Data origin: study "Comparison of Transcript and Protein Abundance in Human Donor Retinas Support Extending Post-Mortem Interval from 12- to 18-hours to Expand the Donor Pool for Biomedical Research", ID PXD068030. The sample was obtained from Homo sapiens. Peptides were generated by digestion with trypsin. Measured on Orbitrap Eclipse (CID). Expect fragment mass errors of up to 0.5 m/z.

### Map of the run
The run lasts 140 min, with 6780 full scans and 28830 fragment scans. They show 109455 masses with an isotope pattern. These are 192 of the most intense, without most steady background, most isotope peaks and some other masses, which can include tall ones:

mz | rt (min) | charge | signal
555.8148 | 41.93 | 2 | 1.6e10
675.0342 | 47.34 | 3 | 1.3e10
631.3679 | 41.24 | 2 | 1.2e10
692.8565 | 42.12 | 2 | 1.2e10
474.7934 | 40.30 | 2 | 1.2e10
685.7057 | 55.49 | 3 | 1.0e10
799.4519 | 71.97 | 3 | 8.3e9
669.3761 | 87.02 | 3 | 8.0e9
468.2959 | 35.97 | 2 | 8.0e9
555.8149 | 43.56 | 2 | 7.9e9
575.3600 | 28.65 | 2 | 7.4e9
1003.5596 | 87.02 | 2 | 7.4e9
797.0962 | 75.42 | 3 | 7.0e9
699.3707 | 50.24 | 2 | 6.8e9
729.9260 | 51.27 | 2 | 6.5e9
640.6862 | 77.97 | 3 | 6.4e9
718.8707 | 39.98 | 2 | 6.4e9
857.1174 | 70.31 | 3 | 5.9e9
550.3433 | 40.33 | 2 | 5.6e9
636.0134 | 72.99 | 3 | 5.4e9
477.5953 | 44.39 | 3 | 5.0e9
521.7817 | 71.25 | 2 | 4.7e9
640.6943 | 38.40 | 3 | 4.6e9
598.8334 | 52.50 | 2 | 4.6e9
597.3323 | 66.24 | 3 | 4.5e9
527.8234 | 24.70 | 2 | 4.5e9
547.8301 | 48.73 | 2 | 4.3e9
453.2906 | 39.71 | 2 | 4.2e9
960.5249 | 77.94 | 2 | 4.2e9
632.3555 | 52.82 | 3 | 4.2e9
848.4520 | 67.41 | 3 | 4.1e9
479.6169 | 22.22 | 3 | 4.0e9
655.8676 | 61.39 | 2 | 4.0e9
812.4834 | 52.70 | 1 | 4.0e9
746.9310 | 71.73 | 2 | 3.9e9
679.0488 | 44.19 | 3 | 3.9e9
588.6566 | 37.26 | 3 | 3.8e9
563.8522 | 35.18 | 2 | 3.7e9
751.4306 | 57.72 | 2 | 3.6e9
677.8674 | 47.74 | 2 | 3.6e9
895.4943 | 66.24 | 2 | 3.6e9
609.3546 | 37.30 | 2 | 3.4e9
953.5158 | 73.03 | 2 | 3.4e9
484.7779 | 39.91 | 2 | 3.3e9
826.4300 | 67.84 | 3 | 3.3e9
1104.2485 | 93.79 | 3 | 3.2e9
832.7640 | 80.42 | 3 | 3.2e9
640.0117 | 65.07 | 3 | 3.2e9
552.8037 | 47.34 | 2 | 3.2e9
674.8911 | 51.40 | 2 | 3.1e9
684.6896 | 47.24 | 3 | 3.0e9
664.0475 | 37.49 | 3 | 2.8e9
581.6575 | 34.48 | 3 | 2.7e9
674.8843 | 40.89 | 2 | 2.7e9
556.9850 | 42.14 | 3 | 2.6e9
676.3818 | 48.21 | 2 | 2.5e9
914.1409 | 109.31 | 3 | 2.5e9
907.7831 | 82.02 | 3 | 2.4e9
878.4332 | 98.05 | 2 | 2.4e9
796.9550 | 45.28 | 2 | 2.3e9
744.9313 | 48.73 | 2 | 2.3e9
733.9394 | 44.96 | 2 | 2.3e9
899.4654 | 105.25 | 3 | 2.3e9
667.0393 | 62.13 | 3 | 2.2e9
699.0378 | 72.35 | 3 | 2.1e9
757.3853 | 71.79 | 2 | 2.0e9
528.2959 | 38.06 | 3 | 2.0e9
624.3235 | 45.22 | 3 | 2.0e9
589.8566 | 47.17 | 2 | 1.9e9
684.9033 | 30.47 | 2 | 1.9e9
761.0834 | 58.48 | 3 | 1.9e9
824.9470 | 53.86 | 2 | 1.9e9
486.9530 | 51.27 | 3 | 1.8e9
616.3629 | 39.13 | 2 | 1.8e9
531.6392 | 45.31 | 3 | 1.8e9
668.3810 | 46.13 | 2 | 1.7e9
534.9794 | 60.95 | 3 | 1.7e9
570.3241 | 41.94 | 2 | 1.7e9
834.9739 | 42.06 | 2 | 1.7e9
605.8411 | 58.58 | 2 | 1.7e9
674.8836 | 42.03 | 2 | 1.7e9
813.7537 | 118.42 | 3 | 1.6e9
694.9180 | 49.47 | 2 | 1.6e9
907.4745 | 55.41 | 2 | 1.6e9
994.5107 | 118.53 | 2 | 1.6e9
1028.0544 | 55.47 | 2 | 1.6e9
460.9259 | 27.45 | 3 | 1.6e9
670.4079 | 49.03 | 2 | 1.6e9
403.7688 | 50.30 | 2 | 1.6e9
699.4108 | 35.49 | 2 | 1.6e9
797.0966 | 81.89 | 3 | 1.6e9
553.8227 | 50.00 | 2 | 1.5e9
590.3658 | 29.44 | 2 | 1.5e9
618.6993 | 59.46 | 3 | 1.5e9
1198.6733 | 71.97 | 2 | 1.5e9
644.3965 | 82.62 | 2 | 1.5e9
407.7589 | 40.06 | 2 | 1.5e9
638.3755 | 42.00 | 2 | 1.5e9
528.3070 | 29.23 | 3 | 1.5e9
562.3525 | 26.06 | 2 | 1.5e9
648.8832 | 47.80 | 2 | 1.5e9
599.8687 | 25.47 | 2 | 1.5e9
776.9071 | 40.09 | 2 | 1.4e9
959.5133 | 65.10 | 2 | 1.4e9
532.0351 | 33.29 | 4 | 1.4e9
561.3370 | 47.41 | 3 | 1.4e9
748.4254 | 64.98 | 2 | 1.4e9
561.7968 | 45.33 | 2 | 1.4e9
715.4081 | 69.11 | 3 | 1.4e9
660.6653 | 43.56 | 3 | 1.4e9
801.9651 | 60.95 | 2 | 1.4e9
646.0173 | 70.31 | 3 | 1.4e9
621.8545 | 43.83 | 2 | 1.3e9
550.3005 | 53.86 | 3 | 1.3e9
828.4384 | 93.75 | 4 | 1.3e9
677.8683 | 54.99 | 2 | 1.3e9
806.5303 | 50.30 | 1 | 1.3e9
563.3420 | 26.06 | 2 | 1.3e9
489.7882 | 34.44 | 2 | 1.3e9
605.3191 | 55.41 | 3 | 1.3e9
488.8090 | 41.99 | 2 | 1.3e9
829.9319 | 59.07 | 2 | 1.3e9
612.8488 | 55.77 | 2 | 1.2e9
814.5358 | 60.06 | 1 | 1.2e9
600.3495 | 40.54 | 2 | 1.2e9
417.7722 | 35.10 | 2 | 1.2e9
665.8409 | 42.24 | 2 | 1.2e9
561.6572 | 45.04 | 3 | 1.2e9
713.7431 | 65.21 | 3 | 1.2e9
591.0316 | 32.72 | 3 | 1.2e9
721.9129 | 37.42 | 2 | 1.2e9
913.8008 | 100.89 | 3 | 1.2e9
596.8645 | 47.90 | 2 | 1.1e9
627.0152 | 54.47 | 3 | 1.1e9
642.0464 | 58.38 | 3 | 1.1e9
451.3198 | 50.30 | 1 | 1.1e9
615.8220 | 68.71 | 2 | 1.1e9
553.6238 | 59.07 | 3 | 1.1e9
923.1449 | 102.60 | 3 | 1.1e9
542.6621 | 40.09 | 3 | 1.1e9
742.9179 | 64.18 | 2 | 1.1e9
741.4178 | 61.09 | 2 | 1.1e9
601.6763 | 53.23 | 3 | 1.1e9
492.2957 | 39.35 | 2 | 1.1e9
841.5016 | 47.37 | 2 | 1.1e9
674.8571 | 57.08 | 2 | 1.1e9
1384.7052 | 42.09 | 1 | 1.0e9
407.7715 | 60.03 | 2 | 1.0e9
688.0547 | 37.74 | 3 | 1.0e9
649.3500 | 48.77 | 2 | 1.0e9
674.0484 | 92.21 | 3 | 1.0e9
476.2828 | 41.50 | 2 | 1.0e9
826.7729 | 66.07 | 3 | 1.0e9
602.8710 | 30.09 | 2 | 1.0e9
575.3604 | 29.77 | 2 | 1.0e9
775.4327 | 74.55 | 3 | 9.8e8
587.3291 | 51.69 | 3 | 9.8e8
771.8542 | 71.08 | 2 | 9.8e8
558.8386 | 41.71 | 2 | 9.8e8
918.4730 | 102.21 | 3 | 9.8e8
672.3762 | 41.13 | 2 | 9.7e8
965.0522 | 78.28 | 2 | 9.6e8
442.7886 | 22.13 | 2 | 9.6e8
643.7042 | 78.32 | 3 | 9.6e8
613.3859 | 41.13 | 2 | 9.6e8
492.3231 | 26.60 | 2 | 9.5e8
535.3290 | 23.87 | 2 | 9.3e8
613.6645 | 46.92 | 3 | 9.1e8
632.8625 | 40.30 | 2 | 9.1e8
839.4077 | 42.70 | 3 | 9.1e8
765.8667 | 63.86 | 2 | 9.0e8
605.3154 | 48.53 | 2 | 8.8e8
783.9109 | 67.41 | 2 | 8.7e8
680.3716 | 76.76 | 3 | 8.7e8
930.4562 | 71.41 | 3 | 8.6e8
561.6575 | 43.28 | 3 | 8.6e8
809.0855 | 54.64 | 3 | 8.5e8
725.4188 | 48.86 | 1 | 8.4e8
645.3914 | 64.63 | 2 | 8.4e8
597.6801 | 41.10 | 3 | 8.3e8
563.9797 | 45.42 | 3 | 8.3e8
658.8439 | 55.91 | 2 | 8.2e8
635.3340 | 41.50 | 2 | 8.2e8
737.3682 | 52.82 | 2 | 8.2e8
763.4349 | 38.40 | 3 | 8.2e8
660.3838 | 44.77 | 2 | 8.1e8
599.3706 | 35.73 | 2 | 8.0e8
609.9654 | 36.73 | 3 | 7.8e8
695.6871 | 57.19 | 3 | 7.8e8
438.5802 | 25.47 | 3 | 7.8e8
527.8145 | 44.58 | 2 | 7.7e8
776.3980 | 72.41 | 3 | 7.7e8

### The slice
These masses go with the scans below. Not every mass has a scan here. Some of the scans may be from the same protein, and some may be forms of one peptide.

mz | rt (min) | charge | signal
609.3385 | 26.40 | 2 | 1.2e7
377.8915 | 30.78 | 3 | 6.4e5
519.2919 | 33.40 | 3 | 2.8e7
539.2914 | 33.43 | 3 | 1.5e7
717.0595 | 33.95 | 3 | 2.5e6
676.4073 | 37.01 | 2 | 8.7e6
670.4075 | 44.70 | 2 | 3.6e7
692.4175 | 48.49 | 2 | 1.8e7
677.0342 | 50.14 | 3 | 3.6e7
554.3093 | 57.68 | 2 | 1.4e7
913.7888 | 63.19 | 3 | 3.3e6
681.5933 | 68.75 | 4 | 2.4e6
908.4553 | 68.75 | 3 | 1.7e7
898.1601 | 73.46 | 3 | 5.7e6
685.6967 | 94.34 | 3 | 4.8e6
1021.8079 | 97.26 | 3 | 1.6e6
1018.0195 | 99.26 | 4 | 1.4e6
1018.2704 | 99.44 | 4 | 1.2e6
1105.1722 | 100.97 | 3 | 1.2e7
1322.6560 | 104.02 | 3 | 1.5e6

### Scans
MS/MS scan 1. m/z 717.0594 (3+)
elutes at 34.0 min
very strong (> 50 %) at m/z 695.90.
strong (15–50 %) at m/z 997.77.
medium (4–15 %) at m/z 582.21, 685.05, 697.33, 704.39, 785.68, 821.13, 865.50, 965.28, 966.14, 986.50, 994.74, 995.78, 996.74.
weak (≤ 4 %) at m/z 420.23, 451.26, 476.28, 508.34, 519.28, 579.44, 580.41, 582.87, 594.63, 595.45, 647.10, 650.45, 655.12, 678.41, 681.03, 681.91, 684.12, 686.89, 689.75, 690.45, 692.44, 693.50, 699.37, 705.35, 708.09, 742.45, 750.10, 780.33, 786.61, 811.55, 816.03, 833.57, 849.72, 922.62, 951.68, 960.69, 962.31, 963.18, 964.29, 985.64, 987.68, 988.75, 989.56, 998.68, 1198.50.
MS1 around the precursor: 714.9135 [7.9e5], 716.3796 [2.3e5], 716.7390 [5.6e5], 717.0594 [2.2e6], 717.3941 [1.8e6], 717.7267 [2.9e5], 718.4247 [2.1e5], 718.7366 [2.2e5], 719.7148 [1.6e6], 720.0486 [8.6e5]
Matches:
* [+304.2071]-DVK[+304.2071]PDEDM[+15.9949]SGK[+304.2071] [0.99]
Source protein: Sickle tail protein homolog (KIAA1217, Q5T5P2)
Peak identities: b5 2+ 582.21, b7 2+ 704.39, y10 2+ 865.50, y6 986.50, b3 2+ 476.28, y2 508.34, y4 742.45, y6 M+1 987.68, b1 420.23, b6 2+ 647.10

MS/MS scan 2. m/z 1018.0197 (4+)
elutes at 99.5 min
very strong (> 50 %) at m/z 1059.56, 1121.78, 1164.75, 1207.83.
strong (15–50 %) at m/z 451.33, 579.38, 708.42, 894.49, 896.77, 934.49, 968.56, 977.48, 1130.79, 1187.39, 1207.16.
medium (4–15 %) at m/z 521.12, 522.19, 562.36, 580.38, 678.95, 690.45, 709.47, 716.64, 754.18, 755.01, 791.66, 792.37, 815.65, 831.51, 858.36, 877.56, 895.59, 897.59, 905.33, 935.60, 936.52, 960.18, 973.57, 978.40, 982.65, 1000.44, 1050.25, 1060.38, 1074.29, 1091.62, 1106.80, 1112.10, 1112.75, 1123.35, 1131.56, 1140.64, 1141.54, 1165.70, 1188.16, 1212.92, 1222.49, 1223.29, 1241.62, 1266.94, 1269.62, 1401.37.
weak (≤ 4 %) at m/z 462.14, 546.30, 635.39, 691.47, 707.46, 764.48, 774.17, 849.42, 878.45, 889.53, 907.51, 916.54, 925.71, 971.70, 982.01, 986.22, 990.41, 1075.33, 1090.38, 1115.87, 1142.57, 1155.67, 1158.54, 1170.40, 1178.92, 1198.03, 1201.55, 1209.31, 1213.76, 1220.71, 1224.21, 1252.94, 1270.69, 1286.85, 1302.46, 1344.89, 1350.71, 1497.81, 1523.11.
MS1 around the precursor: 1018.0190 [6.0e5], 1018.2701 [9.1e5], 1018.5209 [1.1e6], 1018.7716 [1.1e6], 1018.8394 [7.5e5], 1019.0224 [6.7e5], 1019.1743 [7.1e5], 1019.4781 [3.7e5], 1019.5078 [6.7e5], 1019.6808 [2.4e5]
Matches:
* [+304.2071]-K[+304.2071]ADLHDEEDEQDILLAQDLEDMWEQK[+304.2071] [0.99]
Source protein: Large ribosomal subunit protein mL46 (MRPL46, Q9H2W6)
Peak identities: b22 3+ 1059.56, b25 3+ 1207.16, b20 3+ 977.48, y3 708.42, b18 3+ 896.77, y4 894.49, y1 451.33, b15 2+ 1187.39, b19 3+ 934.49, b14 2+ 1130.79, y2 579.38, b14 3+ 754.18, b13 2+ 1074.29, y6 1140.64, y3 M+1 709.47, b16 3+ 815.65, b17 3+ 858.36, y2-NH3 562.36, y6 M+1 1141.54, y7 1269.62, y3-H2O 690.45, y2 M+1 580.38, b5-H2O 1155.67, y9 1497.81

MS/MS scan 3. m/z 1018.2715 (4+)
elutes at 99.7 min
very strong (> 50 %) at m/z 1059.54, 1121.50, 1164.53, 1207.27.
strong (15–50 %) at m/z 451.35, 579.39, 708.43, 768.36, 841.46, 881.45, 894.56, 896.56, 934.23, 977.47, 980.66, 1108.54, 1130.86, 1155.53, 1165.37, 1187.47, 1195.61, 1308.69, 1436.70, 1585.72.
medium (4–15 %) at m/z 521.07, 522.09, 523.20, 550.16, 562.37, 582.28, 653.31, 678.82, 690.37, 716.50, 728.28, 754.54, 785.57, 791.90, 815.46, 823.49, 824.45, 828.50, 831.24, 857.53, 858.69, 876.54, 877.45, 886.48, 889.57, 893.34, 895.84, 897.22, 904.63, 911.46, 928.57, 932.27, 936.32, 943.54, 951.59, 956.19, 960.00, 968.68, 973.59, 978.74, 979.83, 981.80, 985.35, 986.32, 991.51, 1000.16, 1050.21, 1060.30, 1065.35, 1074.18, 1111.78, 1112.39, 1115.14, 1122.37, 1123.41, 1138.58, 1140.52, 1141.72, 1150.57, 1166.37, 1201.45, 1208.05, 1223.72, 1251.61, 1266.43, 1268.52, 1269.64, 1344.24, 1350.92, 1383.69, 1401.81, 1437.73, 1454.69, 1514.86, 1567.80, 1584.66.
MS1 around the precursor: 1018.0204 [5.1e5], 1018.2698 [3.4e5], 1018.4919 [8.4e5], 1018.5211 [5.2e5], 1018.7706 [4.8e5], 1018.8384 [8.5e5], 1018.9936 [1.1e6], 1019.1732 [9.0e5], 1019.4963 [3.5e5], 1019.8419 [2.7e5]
Matches:
* [+304.2071]-K[+304.2071]ADLHDEEDEQDILLAQDLEDMWEQK[+304.2071] at M+1 [0.99]
Source protein: Large ribosomal subunit protein mL46 (MRPL46, Q9H2W6)
Peak identities: b24 3+ 1164.53, b25 3+ 1207.27, b23 3+ or b14-H2O 2+ 1121.50, b22 3+ 1059.54, b20 3+ 977.47, y1 451.35, y17-H2O 2+ 1195.61, y3 708.43, y4 894.56, b14 2+ 1130.86, y2 579.39, b15 2+ 1187.47, b15 3+ 791.90, y4-NH3 877.45, b13 3+ 716.50, y6 1140.52, y7-H2O 1251.61, b13 2+ 1074.18, b11 2+ 960.00, y3-H2O 690.37, b18 2+ 1344.24, y6 M+1 1141.72, y4-H2O 876.54

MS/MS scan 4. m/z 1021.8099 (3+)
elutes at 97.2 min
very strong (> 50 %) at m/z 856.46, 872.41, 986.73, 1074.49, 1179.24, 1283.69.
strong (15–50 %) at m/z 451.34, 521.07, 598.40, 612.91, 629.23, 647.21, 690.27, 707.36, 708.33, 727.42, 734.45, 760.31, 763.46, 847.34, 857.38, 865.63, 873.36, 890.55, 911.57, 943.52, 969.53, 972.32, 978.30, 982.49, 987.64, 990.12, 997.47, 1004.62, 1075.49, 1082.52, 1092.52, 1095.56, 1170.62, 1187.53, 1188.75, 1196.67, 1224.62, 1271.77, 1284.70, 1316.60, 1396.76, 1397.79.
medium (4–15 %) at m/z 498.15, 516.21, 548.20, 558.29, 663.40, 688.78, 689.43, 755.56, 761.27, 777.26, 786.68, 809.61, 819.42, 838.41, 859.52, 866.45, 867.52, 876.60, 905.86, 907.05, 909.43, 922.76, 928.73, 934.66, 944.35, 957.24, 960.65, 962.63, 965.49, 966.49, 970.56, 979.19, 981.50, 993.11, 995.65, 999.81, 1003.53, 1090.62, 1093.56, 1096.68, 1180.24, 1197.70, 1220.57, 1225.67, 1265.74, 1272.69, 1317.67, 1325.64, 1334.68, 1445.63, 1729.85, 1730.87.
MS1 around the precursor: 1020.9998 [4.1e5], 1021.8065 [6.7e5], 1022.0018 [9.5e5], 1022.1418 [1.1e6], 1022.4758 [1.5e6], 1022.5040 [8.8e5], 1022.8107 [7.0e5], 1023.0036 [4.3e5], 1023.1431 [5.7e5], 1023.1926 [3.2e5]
Matches:
* [+304.2071]-GFSQEELETC[+57.0215]MINQAPGC[+57.0215]PDYSIL [0.90]
Source protein: 4-aminobutyrate aminotransferase, mitochondrial (ABAT, P80404)
Peak identities: b14 2+ 986.73, b18 2+ 1179.24, b12-H2O 2+ 856.46, y6 707.36, b12 2+ 865.63, b8 1224.62, b6 982.49, y10 1092.52, b7 1095.56, y6 M+1 708.33, b8 M+1 1225.67, b9 1325.64, b7 M+1 1096.68, b13 2+ 922.76, b6-NH3 965.49, b12 1729.85, y10 M+1 1093.56, b12 M+1 1730.87, y11 1220.57, y12 1334.68

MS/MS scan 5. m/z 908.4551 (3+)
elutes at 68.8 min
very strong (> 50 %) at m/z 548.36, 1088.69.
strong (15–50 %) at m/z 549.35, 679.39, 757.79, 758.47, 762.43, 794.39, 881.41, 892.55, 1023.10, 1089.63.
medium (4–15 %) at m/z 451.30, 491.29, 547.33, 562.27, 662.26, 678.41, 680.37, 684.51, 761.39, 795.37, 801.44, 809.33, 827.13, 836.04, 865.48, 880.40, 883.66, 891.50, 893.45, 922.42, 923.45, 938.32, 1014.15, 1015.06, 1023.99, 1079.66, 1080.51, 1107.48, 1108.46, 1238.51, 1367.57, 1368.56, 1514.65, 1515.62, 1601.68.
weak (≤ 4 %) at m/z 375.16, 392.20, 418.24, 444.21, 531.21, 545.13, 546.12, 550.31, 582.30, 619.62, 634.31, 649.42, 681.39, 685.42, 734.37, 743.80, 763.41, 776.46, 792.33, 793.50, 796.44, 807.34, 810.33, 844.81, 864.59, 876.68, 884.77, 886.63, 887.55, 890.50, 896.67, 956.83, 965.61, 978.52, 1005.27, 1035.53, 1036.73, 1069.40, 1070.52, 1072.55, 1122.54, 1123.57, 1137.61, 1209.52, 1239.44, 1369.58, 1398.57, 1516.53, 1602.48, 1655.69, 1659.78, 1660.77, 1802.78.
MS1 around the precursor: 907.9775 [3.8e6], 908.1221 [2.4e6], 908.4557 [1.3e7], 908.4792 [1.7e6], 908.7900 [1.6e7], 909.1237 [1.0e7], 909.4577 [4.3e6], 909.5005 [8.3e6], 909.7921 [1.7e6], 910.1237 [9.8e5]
Matches:
* [+304.2071]-SVASNQSEMEFSSLQDMPK[+304.2071] [0.99]
Source protein: Cell cycle and apoptosis regulator protein 2 (CCAR2, Q8N163)
Peak identities: y2 548.36, b17 2+ 1088.69, b16 2+ 1023.10, b14-H2O 2+ 892.55, y2 M+1 549.35, y3 679.39, b11 2+ 757.79, y4 794.39, b10 2+ 684.51, b16-H2O 2+ 1014.15, b12 2+ 801.44, b10 1367.57, b11 1514.65, b13-H2O 2+ 836.04, y5 922.42, b17-H2O 2+ 1079.66, b8 1107.48, b11 M+1 1515.62, b6 891.50, y4 M+1 795.37, b3 562.27, y3 M+1 680.37, b9 1238.51, y1 451.30, b10 M+1 1368.56, b2 491.29, b8 M+1 1108.46, b12 1601.68, y5 M+1 923.45, b12-H2O 2+ 792.33, b9 M+1 1239.44, b12 M+1 1602.48, y6 1035.53, y4-H2O 776.46, y7 1122.54, b7 978.52, b1 392.20, y10-H2O 2+ 734.37, y7 M+1 1123.57, b4 649.42

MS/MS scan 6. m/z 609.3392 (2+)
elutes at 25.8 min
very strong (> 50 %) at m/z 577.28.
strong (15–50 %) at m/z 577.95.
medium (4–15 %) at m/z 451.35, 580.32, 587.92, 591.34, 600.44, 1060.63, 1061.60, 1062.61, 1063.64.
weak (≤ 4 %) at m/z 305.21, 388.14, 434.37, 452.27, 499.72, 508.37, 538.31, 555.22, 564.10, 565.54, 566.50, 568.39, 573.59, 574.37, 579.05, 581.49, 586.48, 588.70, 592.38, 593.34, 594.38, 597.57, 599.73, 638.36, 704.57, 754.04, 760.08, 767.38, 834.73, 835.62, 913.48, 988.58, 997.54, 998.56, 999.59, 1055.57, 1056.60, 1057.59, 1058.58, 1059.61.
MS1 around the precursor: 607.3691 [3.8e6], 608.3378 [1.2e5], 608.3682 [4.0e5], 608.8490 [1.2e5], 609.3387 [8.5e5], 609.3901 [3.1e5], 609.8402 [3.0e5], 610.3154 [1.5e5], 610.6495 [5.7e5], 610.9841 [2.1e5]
Matches: not identified

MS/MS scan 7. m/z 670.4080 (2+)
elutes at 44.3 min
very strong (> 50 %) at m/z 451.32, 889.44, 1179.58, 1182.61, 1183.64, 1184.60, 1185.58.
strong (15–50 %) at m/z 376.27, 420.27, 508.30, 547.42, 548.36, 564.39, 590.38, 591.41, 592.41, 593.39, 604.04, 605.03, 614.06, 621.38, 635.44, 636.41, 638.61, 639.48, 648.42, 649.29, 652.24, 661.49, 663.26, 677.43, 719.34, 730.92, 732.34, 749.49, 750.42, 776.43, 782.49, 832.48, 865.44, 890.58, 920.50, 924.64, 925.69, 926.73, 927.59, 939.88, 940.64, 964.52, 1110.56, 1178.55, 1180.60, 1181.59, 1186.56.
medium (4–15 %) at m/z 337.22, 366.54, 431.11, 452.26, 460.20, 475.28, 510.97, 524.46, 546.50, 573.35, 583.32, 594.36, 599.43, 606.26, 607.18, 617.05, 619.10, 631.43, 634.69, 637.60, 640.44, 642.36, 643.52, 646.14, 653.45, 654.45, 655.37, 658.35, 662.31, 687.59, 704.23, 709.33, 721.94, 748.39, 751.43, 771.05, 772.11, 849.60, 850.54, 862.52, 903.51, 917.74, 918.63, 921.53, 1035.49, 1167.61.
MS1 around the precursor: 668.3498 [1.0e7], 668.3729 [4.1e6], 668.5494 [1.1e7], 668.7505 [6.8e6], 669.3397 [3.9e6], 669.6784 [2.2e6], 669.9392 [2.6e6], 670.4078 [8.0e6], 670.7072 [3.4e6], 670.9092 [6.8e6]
Matches:
* [+304.2071]-AVEDGIK[+304.2071] [0.90]
Source protein: Calcium/calmodulin-dependent protein kinase type IV (CAMK4, Q16566)
Peak identities: y1 451.32, b6 889.44, parent-H2O 2+ 661.49, y3 621.38, b4 719.34, y5 865.44, y6 964.52, y2 564.39, b5 776.43, b6 M+1 890.58, b1 376.27, b2 475.28, y1 M+1 452.26

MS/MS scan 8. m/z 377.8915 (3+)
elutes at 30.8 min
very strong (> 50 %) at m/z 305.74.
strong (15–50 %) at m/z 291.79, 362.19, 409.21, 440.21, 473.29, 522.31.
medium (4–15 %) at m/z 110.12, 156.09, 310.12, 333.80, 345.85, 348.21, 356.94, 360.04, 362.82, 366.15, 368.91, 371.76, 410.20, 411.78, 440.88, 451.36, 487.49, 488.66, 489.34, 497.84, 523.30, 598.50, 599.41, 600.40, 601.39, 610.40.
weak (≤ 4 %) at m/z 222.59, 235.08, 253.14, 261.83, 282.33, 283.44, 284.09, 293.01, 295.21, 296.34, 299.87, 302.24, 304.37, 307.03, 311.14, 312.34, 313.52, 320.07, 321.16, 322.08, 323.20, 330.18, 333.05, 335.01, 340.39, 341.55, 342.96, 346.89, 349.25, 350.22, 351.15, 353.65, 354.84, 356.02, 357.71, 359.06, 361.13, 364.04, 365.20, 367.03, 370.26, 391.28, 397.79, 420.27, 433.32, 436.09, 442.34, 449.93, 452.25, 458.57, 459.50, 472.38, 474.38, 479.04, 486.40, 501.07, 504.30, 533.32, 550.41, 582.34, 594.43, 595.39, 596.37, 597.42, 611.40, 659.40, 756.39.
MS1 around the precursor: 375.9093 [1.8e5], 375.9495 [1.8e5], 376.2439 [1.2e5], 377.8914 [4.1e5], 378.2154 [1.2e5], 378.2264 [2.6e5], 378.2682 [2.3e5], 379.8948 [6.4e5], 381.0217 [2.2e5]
Matches:
* [+304.2071]-APHLVGPH [0.99]
Source protein: Oxaloacetate tautomerase FAHD2B, mitochondrial (FAHD2B, Q6P2I3) (or a close relative)
Peak identities: b3 2+ 305.74, b4 2+ 362.19, y5 522.31, y4 409.21, b2 473.29, b6 2+ 440.21, a1 348.21, b7 2+ 488.66, y3 310.12, b3 610.40, y5 M+1 523.30, y1 156.09, b5 2+ 411.78, H immonium 110.12, y4 M+1 410.20, b2 M+1 474.38, y2 253.14, y2-H2O 235.08, y6 2+ 330.18, b3 M+1 611.40

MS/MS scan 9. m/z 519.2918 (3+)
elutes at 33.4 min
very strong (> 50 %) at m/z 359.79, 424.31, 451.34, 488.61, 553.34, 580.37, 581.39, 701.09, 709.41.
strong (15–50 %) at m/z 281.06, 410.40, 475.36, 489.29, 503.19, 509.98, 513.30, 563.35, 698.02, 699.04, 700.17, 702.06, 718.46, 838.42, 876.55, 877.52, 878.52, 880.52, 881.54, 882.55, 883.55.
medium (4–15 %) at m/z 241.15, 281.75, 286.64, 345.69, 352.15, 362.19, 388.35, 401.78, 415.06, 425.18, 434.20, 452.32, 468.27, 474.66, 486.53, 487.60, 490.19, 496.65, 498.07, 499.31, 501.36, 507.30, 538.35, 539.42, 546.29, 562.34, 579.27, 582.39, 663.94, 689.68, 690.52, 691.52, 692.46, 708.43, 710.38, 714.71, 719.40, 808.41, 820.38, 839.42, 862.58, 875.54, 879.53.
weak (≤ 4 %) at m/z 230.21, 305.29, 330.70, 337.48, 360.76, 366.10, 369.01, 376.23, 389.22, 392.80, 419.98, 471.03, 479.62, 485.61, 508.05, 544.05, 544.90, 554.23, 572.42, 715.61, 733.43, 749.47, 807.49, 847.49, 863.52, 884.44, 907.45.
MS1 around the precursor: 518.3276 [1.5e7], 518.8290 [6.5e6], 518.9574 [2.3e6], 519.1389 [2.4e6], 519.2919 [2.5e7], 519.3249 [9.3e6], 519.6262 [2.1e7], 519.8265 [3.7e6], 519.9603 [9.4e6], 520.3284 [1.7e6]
Matches:
* [+304.2071]-YLHEEEK[+304.2071] [0.99]
Source protein: Sickle tail protein homolog (KIAA1217, Q5T5P2)
Peak identities: b4 2+ 424.31, y5 2+ or b5 2+ 488.61, a2 or b6 2+ 553.34, b3 2+ 359.79, y3 709.41, y1 451.34, b2 581.39, y2 580.37, parent-H2O 3+ 513.30, y4 838.42, b3 718.46, b2-H2O or y2-NH3 563.35, b2 M+1 582.39, y2-H2O 562.34, y3 M+1 710.38, y4 M+1 839.42, b1 468.27, b3 M+1 719.40, y1 M+1 452.32, b4 847.49

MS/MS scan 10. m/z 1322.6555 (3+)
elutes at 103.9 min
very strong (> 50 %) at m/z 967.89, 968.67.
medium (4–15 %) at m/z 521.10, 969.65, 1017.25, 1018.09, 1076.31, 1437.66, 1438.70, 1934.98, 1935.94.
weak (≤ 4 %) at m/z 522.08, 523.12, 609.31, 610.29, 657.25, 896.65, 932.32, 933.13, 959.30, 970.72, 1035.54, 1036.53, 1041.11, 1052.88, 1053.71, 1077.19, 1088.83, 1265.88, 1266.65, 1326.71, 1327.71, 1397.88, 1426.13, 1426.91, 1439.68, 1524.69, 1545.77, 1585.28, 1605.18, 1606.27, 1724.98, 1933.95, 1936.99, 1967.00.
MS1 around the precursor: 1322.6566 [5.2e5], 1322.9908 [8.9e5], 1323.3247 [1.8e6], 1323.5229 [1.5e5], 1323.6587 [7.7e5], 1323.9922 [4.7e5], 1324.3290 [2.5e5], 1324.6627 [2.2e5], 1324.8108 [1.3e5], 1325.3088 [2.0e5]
Matches:
* [+304.2071]-DEQDGASAETEPWAAAVPPEWVPIIQQDIQSQR [0.60]
Source protein: Large proline-rich protein BAG6 (BAG6, P46379), if the peptide is right
Peak identities: y16 2+ or b16 2+ 967.89, a2 521.10, b11 1437.66, b11 M+1 1438.70, b24 2+ 1426.13, y18 2+ 1052.88

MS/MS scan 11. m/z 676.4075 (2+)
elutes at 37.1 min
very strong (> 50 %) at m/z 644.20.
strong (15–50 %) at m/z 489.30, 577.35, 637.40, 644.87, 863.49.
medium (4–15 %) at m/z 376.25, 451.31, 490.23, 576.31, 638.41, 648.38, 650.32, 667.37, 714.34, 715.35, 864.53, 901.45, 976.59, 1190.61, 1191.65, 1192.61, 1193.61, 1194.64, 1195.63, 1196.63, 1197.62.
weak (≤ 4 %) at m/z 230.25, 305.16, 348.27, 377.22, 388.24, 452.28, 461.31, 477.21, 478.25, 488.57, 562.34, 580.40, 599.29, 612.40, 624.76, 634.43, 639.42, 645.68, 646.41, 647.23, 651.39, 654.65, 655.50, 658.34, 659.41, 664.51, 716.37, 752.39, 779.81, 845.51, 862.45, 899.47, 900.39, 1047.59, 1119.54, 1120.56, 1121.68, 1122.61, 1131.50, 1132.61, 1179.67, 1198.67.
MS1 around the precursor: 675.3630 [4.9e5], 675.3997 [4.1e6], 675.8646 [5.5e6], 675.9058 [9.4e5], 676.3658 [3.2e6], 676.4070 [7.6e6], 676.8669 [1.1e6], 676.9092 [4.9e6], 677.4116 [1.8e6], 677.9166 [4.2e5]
Matches:
* [+304.2071]-AIPEGEK[+304.2071] [0.60]
Source protein: Calcium/calmodulin-dependent protein kinase type IV (CAMK4, Q16566), if the peptide is right
Peak identities: y5 863.49, b2 489.30, y3 637.40, b1 376.25, y5 M+1 864.53, b4 715.35, y3 M+1 638.41, y1 451.31, y6 976.59, b6 901.45, parent-H2O 2+ 667.37, b2 M+1 490.23, a2 461.31, y1 M+1 452.28, b4 M+1 716.37, b1 M+1 377.22, y2 580.40

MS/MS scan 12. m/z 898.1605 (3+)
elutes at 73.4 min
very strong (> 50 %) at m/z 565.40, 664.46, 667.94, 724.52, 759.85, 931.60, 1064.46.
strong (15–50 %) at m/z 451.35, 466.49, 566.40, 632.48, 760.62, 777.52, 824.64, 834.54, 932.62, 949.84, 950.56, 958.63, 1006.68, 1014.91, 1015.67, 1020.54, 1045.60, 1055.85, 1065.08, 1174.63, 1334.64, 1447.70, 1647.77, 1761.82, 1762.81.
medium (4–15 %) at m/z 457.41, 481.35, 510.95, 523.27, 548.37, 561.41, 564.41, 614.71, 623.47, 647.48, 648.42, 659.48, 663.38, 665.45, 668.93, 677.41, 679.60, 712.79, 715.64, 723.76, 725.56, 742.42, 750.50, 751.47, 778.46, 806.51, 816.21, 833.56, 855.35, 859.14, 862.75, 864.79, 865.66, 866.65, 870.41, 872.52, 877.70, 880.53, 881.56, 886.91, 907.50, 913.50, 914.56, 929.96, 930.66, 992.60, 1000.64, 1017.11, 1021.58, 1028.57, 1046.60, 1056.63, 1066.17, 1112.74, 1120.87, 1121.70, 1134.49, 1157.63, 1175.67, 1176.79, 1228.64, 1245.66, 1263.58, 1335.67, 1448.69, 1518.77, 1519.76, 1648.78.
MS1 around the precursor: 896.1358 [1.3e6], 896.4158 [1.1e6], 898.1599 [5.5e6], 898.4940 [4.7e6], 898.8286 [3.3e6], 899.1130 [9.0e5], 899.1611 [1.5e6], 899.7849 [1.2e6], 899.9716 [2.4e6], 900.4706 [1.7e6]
Matches:
* [+304.2071]-SGEVTEINEALAENPGLVNK[+304.2071] [0.99]
Source protein: Glycine cleavage system H protein, mitochondrial (GCSH, P23434)
Peak identities: y6 931.60, b10 2+ 667.94, y2 565.40, b11 2+ 724.52, b12 2+ 759.85, b18 2+ 1064.46, y3 664.46, y6 2+ 466.49, y7 1045.60, b9 2+ 632.48, b13 2+ 824.64, y4 777.52, b7 1020.54, y6 M+1 932.62, b14 1761.82, b17 2+ 1014.91, y1 451.35, b11 1447.70, b16 2+ 958.63, b13 1647.77, b10 1334.64, y8 1174.63, b14 M+1 1762.81, y5 834.54, y2 M+1 566.40, y3 M+1 665.45, y7 M+1 1046.60, b19 2+ 1121.70, b11 M+1 1448.69, y9 or b9-H2O 1245.66, b12 1518.77, b13 M+1 1648.78, y7 2+ 523.27, b6 907.50, b9 1263.58, y11 2+ or b11-H2O 2+ 715.64, y2-NH3 548.37, y9 2+ 623.47, b4 677.41, b8 1134.49, y8 M+1 1175.67, b15 2+ 929.96, b7 M+1 1021.58, b10 M+1 1335.67, a7 992.60, b14-H2O 2+ 872.52, y6-H2O 913.50, y8-NH3 1157.63, y9-NH3 1228.64, b19-H2O 2+ 1112.74, y7-NH3 1028.57, y3-NH3 647.48, b12 M+1 1519.76

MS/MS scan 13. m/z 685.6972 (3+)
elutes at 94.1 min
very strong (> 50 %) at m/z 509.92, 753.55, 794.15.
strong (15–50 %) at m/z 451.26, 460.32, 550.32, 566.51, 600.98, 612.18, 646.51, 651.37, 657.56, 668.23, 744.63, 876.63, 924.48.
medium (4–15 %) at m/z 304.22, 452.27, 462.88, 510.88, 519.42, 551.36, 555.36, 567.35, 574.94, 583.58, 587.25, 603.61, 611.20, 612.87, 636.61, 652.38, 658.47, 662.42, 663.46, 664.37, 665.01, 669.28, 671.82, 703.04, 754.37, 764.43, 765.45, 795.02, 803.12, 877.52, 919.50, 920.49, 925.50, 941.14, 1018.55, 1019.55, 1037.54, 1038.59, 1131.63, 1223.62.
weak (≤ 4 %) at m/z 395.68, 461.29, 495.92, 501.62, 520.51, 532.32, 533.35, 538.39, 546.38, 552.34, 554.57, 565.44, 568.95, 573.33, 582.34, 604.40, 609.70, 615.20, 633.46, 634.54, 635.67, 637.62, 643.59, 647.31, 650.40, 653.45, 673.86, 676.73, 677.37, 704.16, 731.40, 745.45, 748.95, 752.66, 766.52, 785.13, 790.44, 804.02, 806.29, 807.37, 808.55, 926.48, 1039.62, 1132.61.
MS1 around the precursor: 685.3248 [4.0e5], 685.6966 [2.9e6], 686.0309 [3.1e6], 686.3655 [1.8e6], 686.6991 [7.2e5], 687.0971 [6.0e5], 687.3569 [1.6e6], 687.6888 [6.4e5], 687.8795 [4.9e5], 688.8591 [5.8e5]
Matches:
* [+304.2071]-DLEQEVLC[+57.0215]ITVFER [0.99]
Source protein: Intersectin-1 (ITSN1, Q15811)
Peak identities: b11-H2O 2+ 794.15, b10 2+ 753.55, b6 2+ 509.92, b7 2+ 566.51, y3 451.26, y5 651.37, y4 550.32, y7 924.48, b5 2+ 460.32, b12 2+ 876.63, b10-H2O 2+ 744.63, b8 2+ 646.51, y8 1037.54, b11 2+ 803.12, b9 2+ 703.04, y7 M+1 925.50, y6 764.43, y5 M+1 652.38, y4 M+1 551.36, b5 919.50, b6 1018.55, y3 M+1 452.27, y8 2+ 519.42, b3 662.42, y8 M+1 1038.59, b7 1131.63, y7 2+ 462.88, y6 M+1 765.45, y2 304.22, b3 M+1 663.46, b5 M+1 920.49, y9 2+ 568.95, b7 M+1 1132.61, b4 790.44, b2 533.35, y4-H2O 532.32

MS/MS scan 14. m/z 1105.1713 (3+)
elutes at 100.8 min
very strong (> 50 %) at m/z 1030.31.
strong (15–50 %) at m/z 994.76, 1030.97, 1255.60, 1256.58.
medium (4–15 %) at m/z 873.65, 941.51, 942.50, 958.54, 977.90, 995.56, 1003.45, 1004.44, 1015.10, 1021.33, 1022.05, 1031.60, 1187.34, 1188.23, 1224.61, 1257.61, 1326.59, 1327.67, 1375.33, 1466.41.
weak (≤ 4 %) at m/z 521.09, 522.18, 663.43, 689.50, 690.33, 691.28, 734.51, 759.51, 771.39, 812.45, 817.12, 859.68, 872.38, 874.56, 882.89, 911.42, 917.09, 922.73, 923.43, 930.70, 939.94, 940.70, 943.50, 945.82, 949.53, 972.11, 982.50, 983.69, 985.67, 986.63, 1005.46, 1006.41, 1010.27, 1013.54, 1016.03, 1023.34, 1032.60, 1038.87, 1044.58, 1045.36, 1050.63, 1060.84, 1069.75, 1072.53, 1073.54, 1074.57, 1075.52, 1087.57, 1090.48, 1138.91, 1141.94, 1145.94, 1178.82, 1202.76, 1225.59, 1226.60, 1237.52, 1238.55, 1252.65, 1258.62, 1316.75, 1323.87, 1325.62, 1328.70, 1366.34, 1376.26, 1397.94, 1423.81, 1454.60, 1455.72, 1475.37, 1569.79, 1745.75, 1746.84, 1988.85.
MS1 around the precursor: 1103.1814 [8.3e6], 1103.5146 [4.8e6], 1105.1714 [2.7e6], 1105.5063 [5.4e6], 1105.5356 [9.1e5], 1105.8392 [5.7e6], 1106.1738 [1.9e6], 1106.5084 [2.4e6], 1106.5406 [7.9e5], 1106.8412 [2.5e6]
Matches:
* [+304.2071]-GFSQEELETC[+57.0215]M[+15.9949]INQAPGC[+57.0215]PDYSILSF [0.90]
Source protein: 4-aminobutyrate aminotransferase, mitochondrial (ABAT, P80404)
Peak identities: b15 2+ 1030.31, y11 1255.60, y11 M+1 1256.58, b14 2+ 994.76, y8 941.51, b18 2+ 1187.34, y8 M+1 942.50, y12 1326.59, b8 1224.61, b8 M+1 1225.59, b14-H2O 2+ 985.67, b9 1325.62

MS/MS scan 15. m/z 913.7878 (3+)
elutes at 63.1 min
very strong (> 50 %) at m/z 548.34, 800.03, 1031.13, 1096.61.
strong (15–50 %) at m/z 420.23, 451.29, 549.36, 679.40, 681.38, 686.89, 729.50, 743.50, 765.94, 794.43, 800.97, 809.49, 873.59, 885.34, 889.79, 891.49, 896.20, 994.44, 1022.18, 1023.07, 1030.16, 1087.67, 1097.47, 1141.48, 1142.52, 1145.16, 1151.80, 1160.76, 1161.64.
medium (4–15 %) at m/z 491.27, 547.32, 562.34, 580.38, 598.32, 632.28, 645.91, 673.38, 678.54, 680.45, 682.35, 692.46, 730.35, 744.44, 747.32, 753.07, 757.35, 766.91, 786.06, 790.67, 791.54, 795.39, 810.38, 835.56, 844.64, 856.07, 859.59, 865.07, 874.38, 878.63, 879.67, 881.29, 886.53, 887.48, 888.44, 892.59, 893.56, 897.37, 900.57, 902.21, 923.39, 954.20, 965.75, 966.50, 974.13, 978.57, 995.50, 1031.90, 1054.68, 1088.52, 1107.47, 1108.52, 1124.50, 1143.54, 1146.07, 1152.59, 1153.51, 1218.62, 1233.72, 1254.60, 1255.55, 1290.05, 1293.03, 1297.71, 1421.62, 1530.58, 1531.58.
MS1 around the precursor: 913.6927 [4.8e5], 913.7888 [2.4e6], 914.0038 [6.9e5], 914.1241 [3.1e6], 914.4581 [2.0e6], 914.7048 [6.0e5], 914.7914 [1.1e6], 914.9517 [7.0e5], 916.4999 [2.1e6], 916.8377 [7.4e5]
Compared with scan 5, this peptide measures about 16.00 Da heavier. The peaks in common include that scan's b3, b6, b7, b8, y1, y2, y3 and y4. Moved by the same mass, divided by the ion's charge: scan 5's b9 to 1254.60, b10 2+ to 692.46, b11 to 1530.58, b11 2+ to 765.94, b12 2+ to 809.49.
Matches:
* [+304.2071]-SVASNQSEM[+15.9949]EFSSLQDMPK[+304.2071] [0.99]
Source protein: Cell cycle and apoptosis regulator protein 2 (CCAR2, Q8N163)
Peak identities: y2 548.34, b17 2+ 1096.61, b16 2+ 1031.13, y10 2+ 743.50, b6-H2O 873.59, b11 2+ 765.94, b12 2+ 809.49, y2 M+1 549.36, y1 451.29, y3 679.40, b6 891.49, b18 2+ 1145.16, b16-H2O 2+ 1022.18, y4 794.43, b17-H2O 2+ 1087.67, b9 1254.60, b6 M+1 892.59, y12 2+ 881.29, b9 M+1 1255.55, b3 562.34, b11 1530.58, b10 2+ 692.46, b8 1107.47, y3 M+1 680.45, b2 491.27, b11 M+1 1531.58, b8 M+1 1108.52, b7 978.57, y4 M+1 795.39

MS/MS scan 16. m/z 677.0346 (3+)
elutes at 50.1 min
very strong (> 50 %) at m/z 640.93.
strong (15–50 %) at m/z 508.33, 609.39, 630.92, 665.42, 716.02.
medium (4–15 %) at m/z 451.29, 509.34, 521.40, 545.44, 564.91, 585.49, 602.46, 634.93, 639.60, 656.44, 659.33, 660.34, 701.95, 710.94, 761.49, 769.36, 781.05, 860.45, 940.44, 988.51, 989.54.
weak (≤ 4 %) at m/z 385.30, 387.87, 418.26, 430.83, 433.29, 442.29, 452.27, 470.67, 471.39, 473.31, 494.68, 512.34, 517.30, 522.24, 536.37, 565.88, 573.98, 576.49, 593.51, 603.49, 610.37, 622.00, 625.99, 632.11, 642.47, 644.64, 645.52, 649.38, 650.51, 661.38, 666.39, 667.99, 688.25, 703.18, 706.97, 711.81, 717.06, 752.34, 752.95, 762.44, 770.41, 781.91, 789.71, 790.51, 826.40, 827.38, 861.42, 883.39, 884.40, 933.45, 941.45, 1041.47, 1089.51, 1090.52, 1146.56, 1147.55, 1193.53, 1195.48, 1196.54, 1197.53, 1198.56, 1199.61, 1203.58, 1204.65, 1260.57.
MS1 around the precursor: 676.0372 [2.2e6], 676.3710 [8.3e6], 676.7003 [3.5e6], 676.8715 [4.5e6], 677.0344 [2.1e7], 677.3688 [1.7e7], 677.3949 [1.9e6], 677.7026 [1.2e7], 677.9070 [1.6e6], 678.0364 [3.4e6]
Matches:
* [+304.2071]-LVDEVQTGGGC[+57.0215]TGK[+304.2071] [0.99]
Source protein: 4-aminobutyrate aminotransferase, mitochondrial (ABAT, P80404)
Peak identities: y2 508.33, b10 2+ 630.92, y3 609.39, b4 or b12 2+ 761.49, y8 2+ 521.40, b8-H2O 2+ 564.91, b7 2+ 545.44, b11 2+ 710.94, b9 2+ 602.46, b6 988.51, y1 451.29, b5 860.45, y10 2+ 634.93, y9 2+ 585.49, y2 M+1 509.34, y4 769.36, b11-H2O 2+ 701.95, b6 M+1 989.54, y7 940.44, y7 2+ 470.67, y3 M+1 610.37, y6 883.39, y5 826.40, b7 1089.51, b5 M+1 861.42, y4 2+ 385.30, b7-H2O 2+ 536.37, b7 M+1 1090.52, b10 1260.57, y1 M+1 452.27, y7 M+1 941.45, y4 M+1 770.41, y6 M+1 884.40, y5 M+1 827.38

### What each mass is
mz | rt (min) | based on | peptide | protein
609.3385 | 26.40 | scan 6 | unknown | -
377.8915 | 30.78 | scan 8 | [+304.2071]-APHLVGPH | FAHD2B (or a close relative)
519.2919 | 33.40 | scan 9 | [+304.2071]-YLHEEEK[+304.2071] | KIAA1217
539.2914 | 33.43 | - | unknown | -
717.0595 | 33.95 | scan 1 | [+304.2071]-DVK[+304.2071]PDEDM[+15.9949]SGK[+304.2071] | KIAA1217
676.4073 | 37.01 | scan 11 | [+304.2071]-AIPEGEK[+304.2071] (uncertain) | CAMK4, if the peptide is right
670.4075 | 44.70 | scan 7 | [+304.2071]-AVEDGIK[+304.2071] | CAMK4
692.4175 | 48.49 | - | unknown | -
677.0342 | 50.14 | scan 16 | [+304.2071]-LVDEVQTGGGC[+57.0215]TGK[+304.2071] | ABAT
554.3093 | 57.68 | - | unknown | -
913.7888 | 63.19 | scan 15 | [+304.2071]-SVASNQSEM[+15.9949]EFSSLQDMPK[+304.2071] | CCAR2
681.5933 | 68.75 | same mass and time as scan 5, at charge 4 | [+304.2071]-SVASNQSEMEFSSLQDMPK[+304.2071] | CCAR2
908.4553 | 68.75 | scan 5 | [+304.2071]-SVASNQSEMEFSSLQDMPK[+304.2071] | CCAR2
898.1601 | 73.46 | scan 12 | [+304.2071]-SGEVTEINEALAENPGLVNK[+304.2071] | GCSH
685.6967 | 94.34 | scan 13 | [+304.2071]-DLEQEVLC[+57.0215]ITVFER | ITSN1
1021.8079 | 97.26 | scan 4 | [+304.2071]-GFSQEELETC[+57.0215]MINQAPGC[+57.0215]PDYSIL | ABAT
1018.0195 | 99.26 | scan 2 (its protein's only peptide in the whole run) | [+304.2071]-K[+304.2071]ADLHDEEDEQDILLAQDLEDMWEQK[+304.2071] | MRPL46 (rests on one peptide)
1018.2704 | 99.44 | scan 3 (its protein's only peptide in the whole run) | [+304.2071]-K[+304.2071]ADLHDEEDEQDILLAQDLEDMWEQK[+304.2071] at M+1 | MRPL46 (rests on one peptide)
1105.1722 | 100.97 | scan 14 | [+304.2071]-GFSQEELETC[+57.0215]M[+15.9949]INQAPGC[+57.0215]PDYSILSF | ABAT
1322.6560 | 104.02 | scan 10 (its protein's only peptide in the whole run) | [+304.2071]-DEQDGASAETEPWAAAVPPEWVPIIQQDIQSQR (uncertain) | BAG6, if the peptide is right (rests on one peptide)

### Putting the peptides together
- Scans 1 and 9: 2 peptides of Sickle tail protein homolog (KIAA1217, Q5T5P2). These scans cover residues 372-382 and 714-720 of its 1943 residues.
- Scans 4, 14 and 16: 3 peptides of 4-aminobutyrate aminotransferase, mitochondrial (ABAT, P80404). These scans cover residues 188-213 and 324-337 of its 500 residues.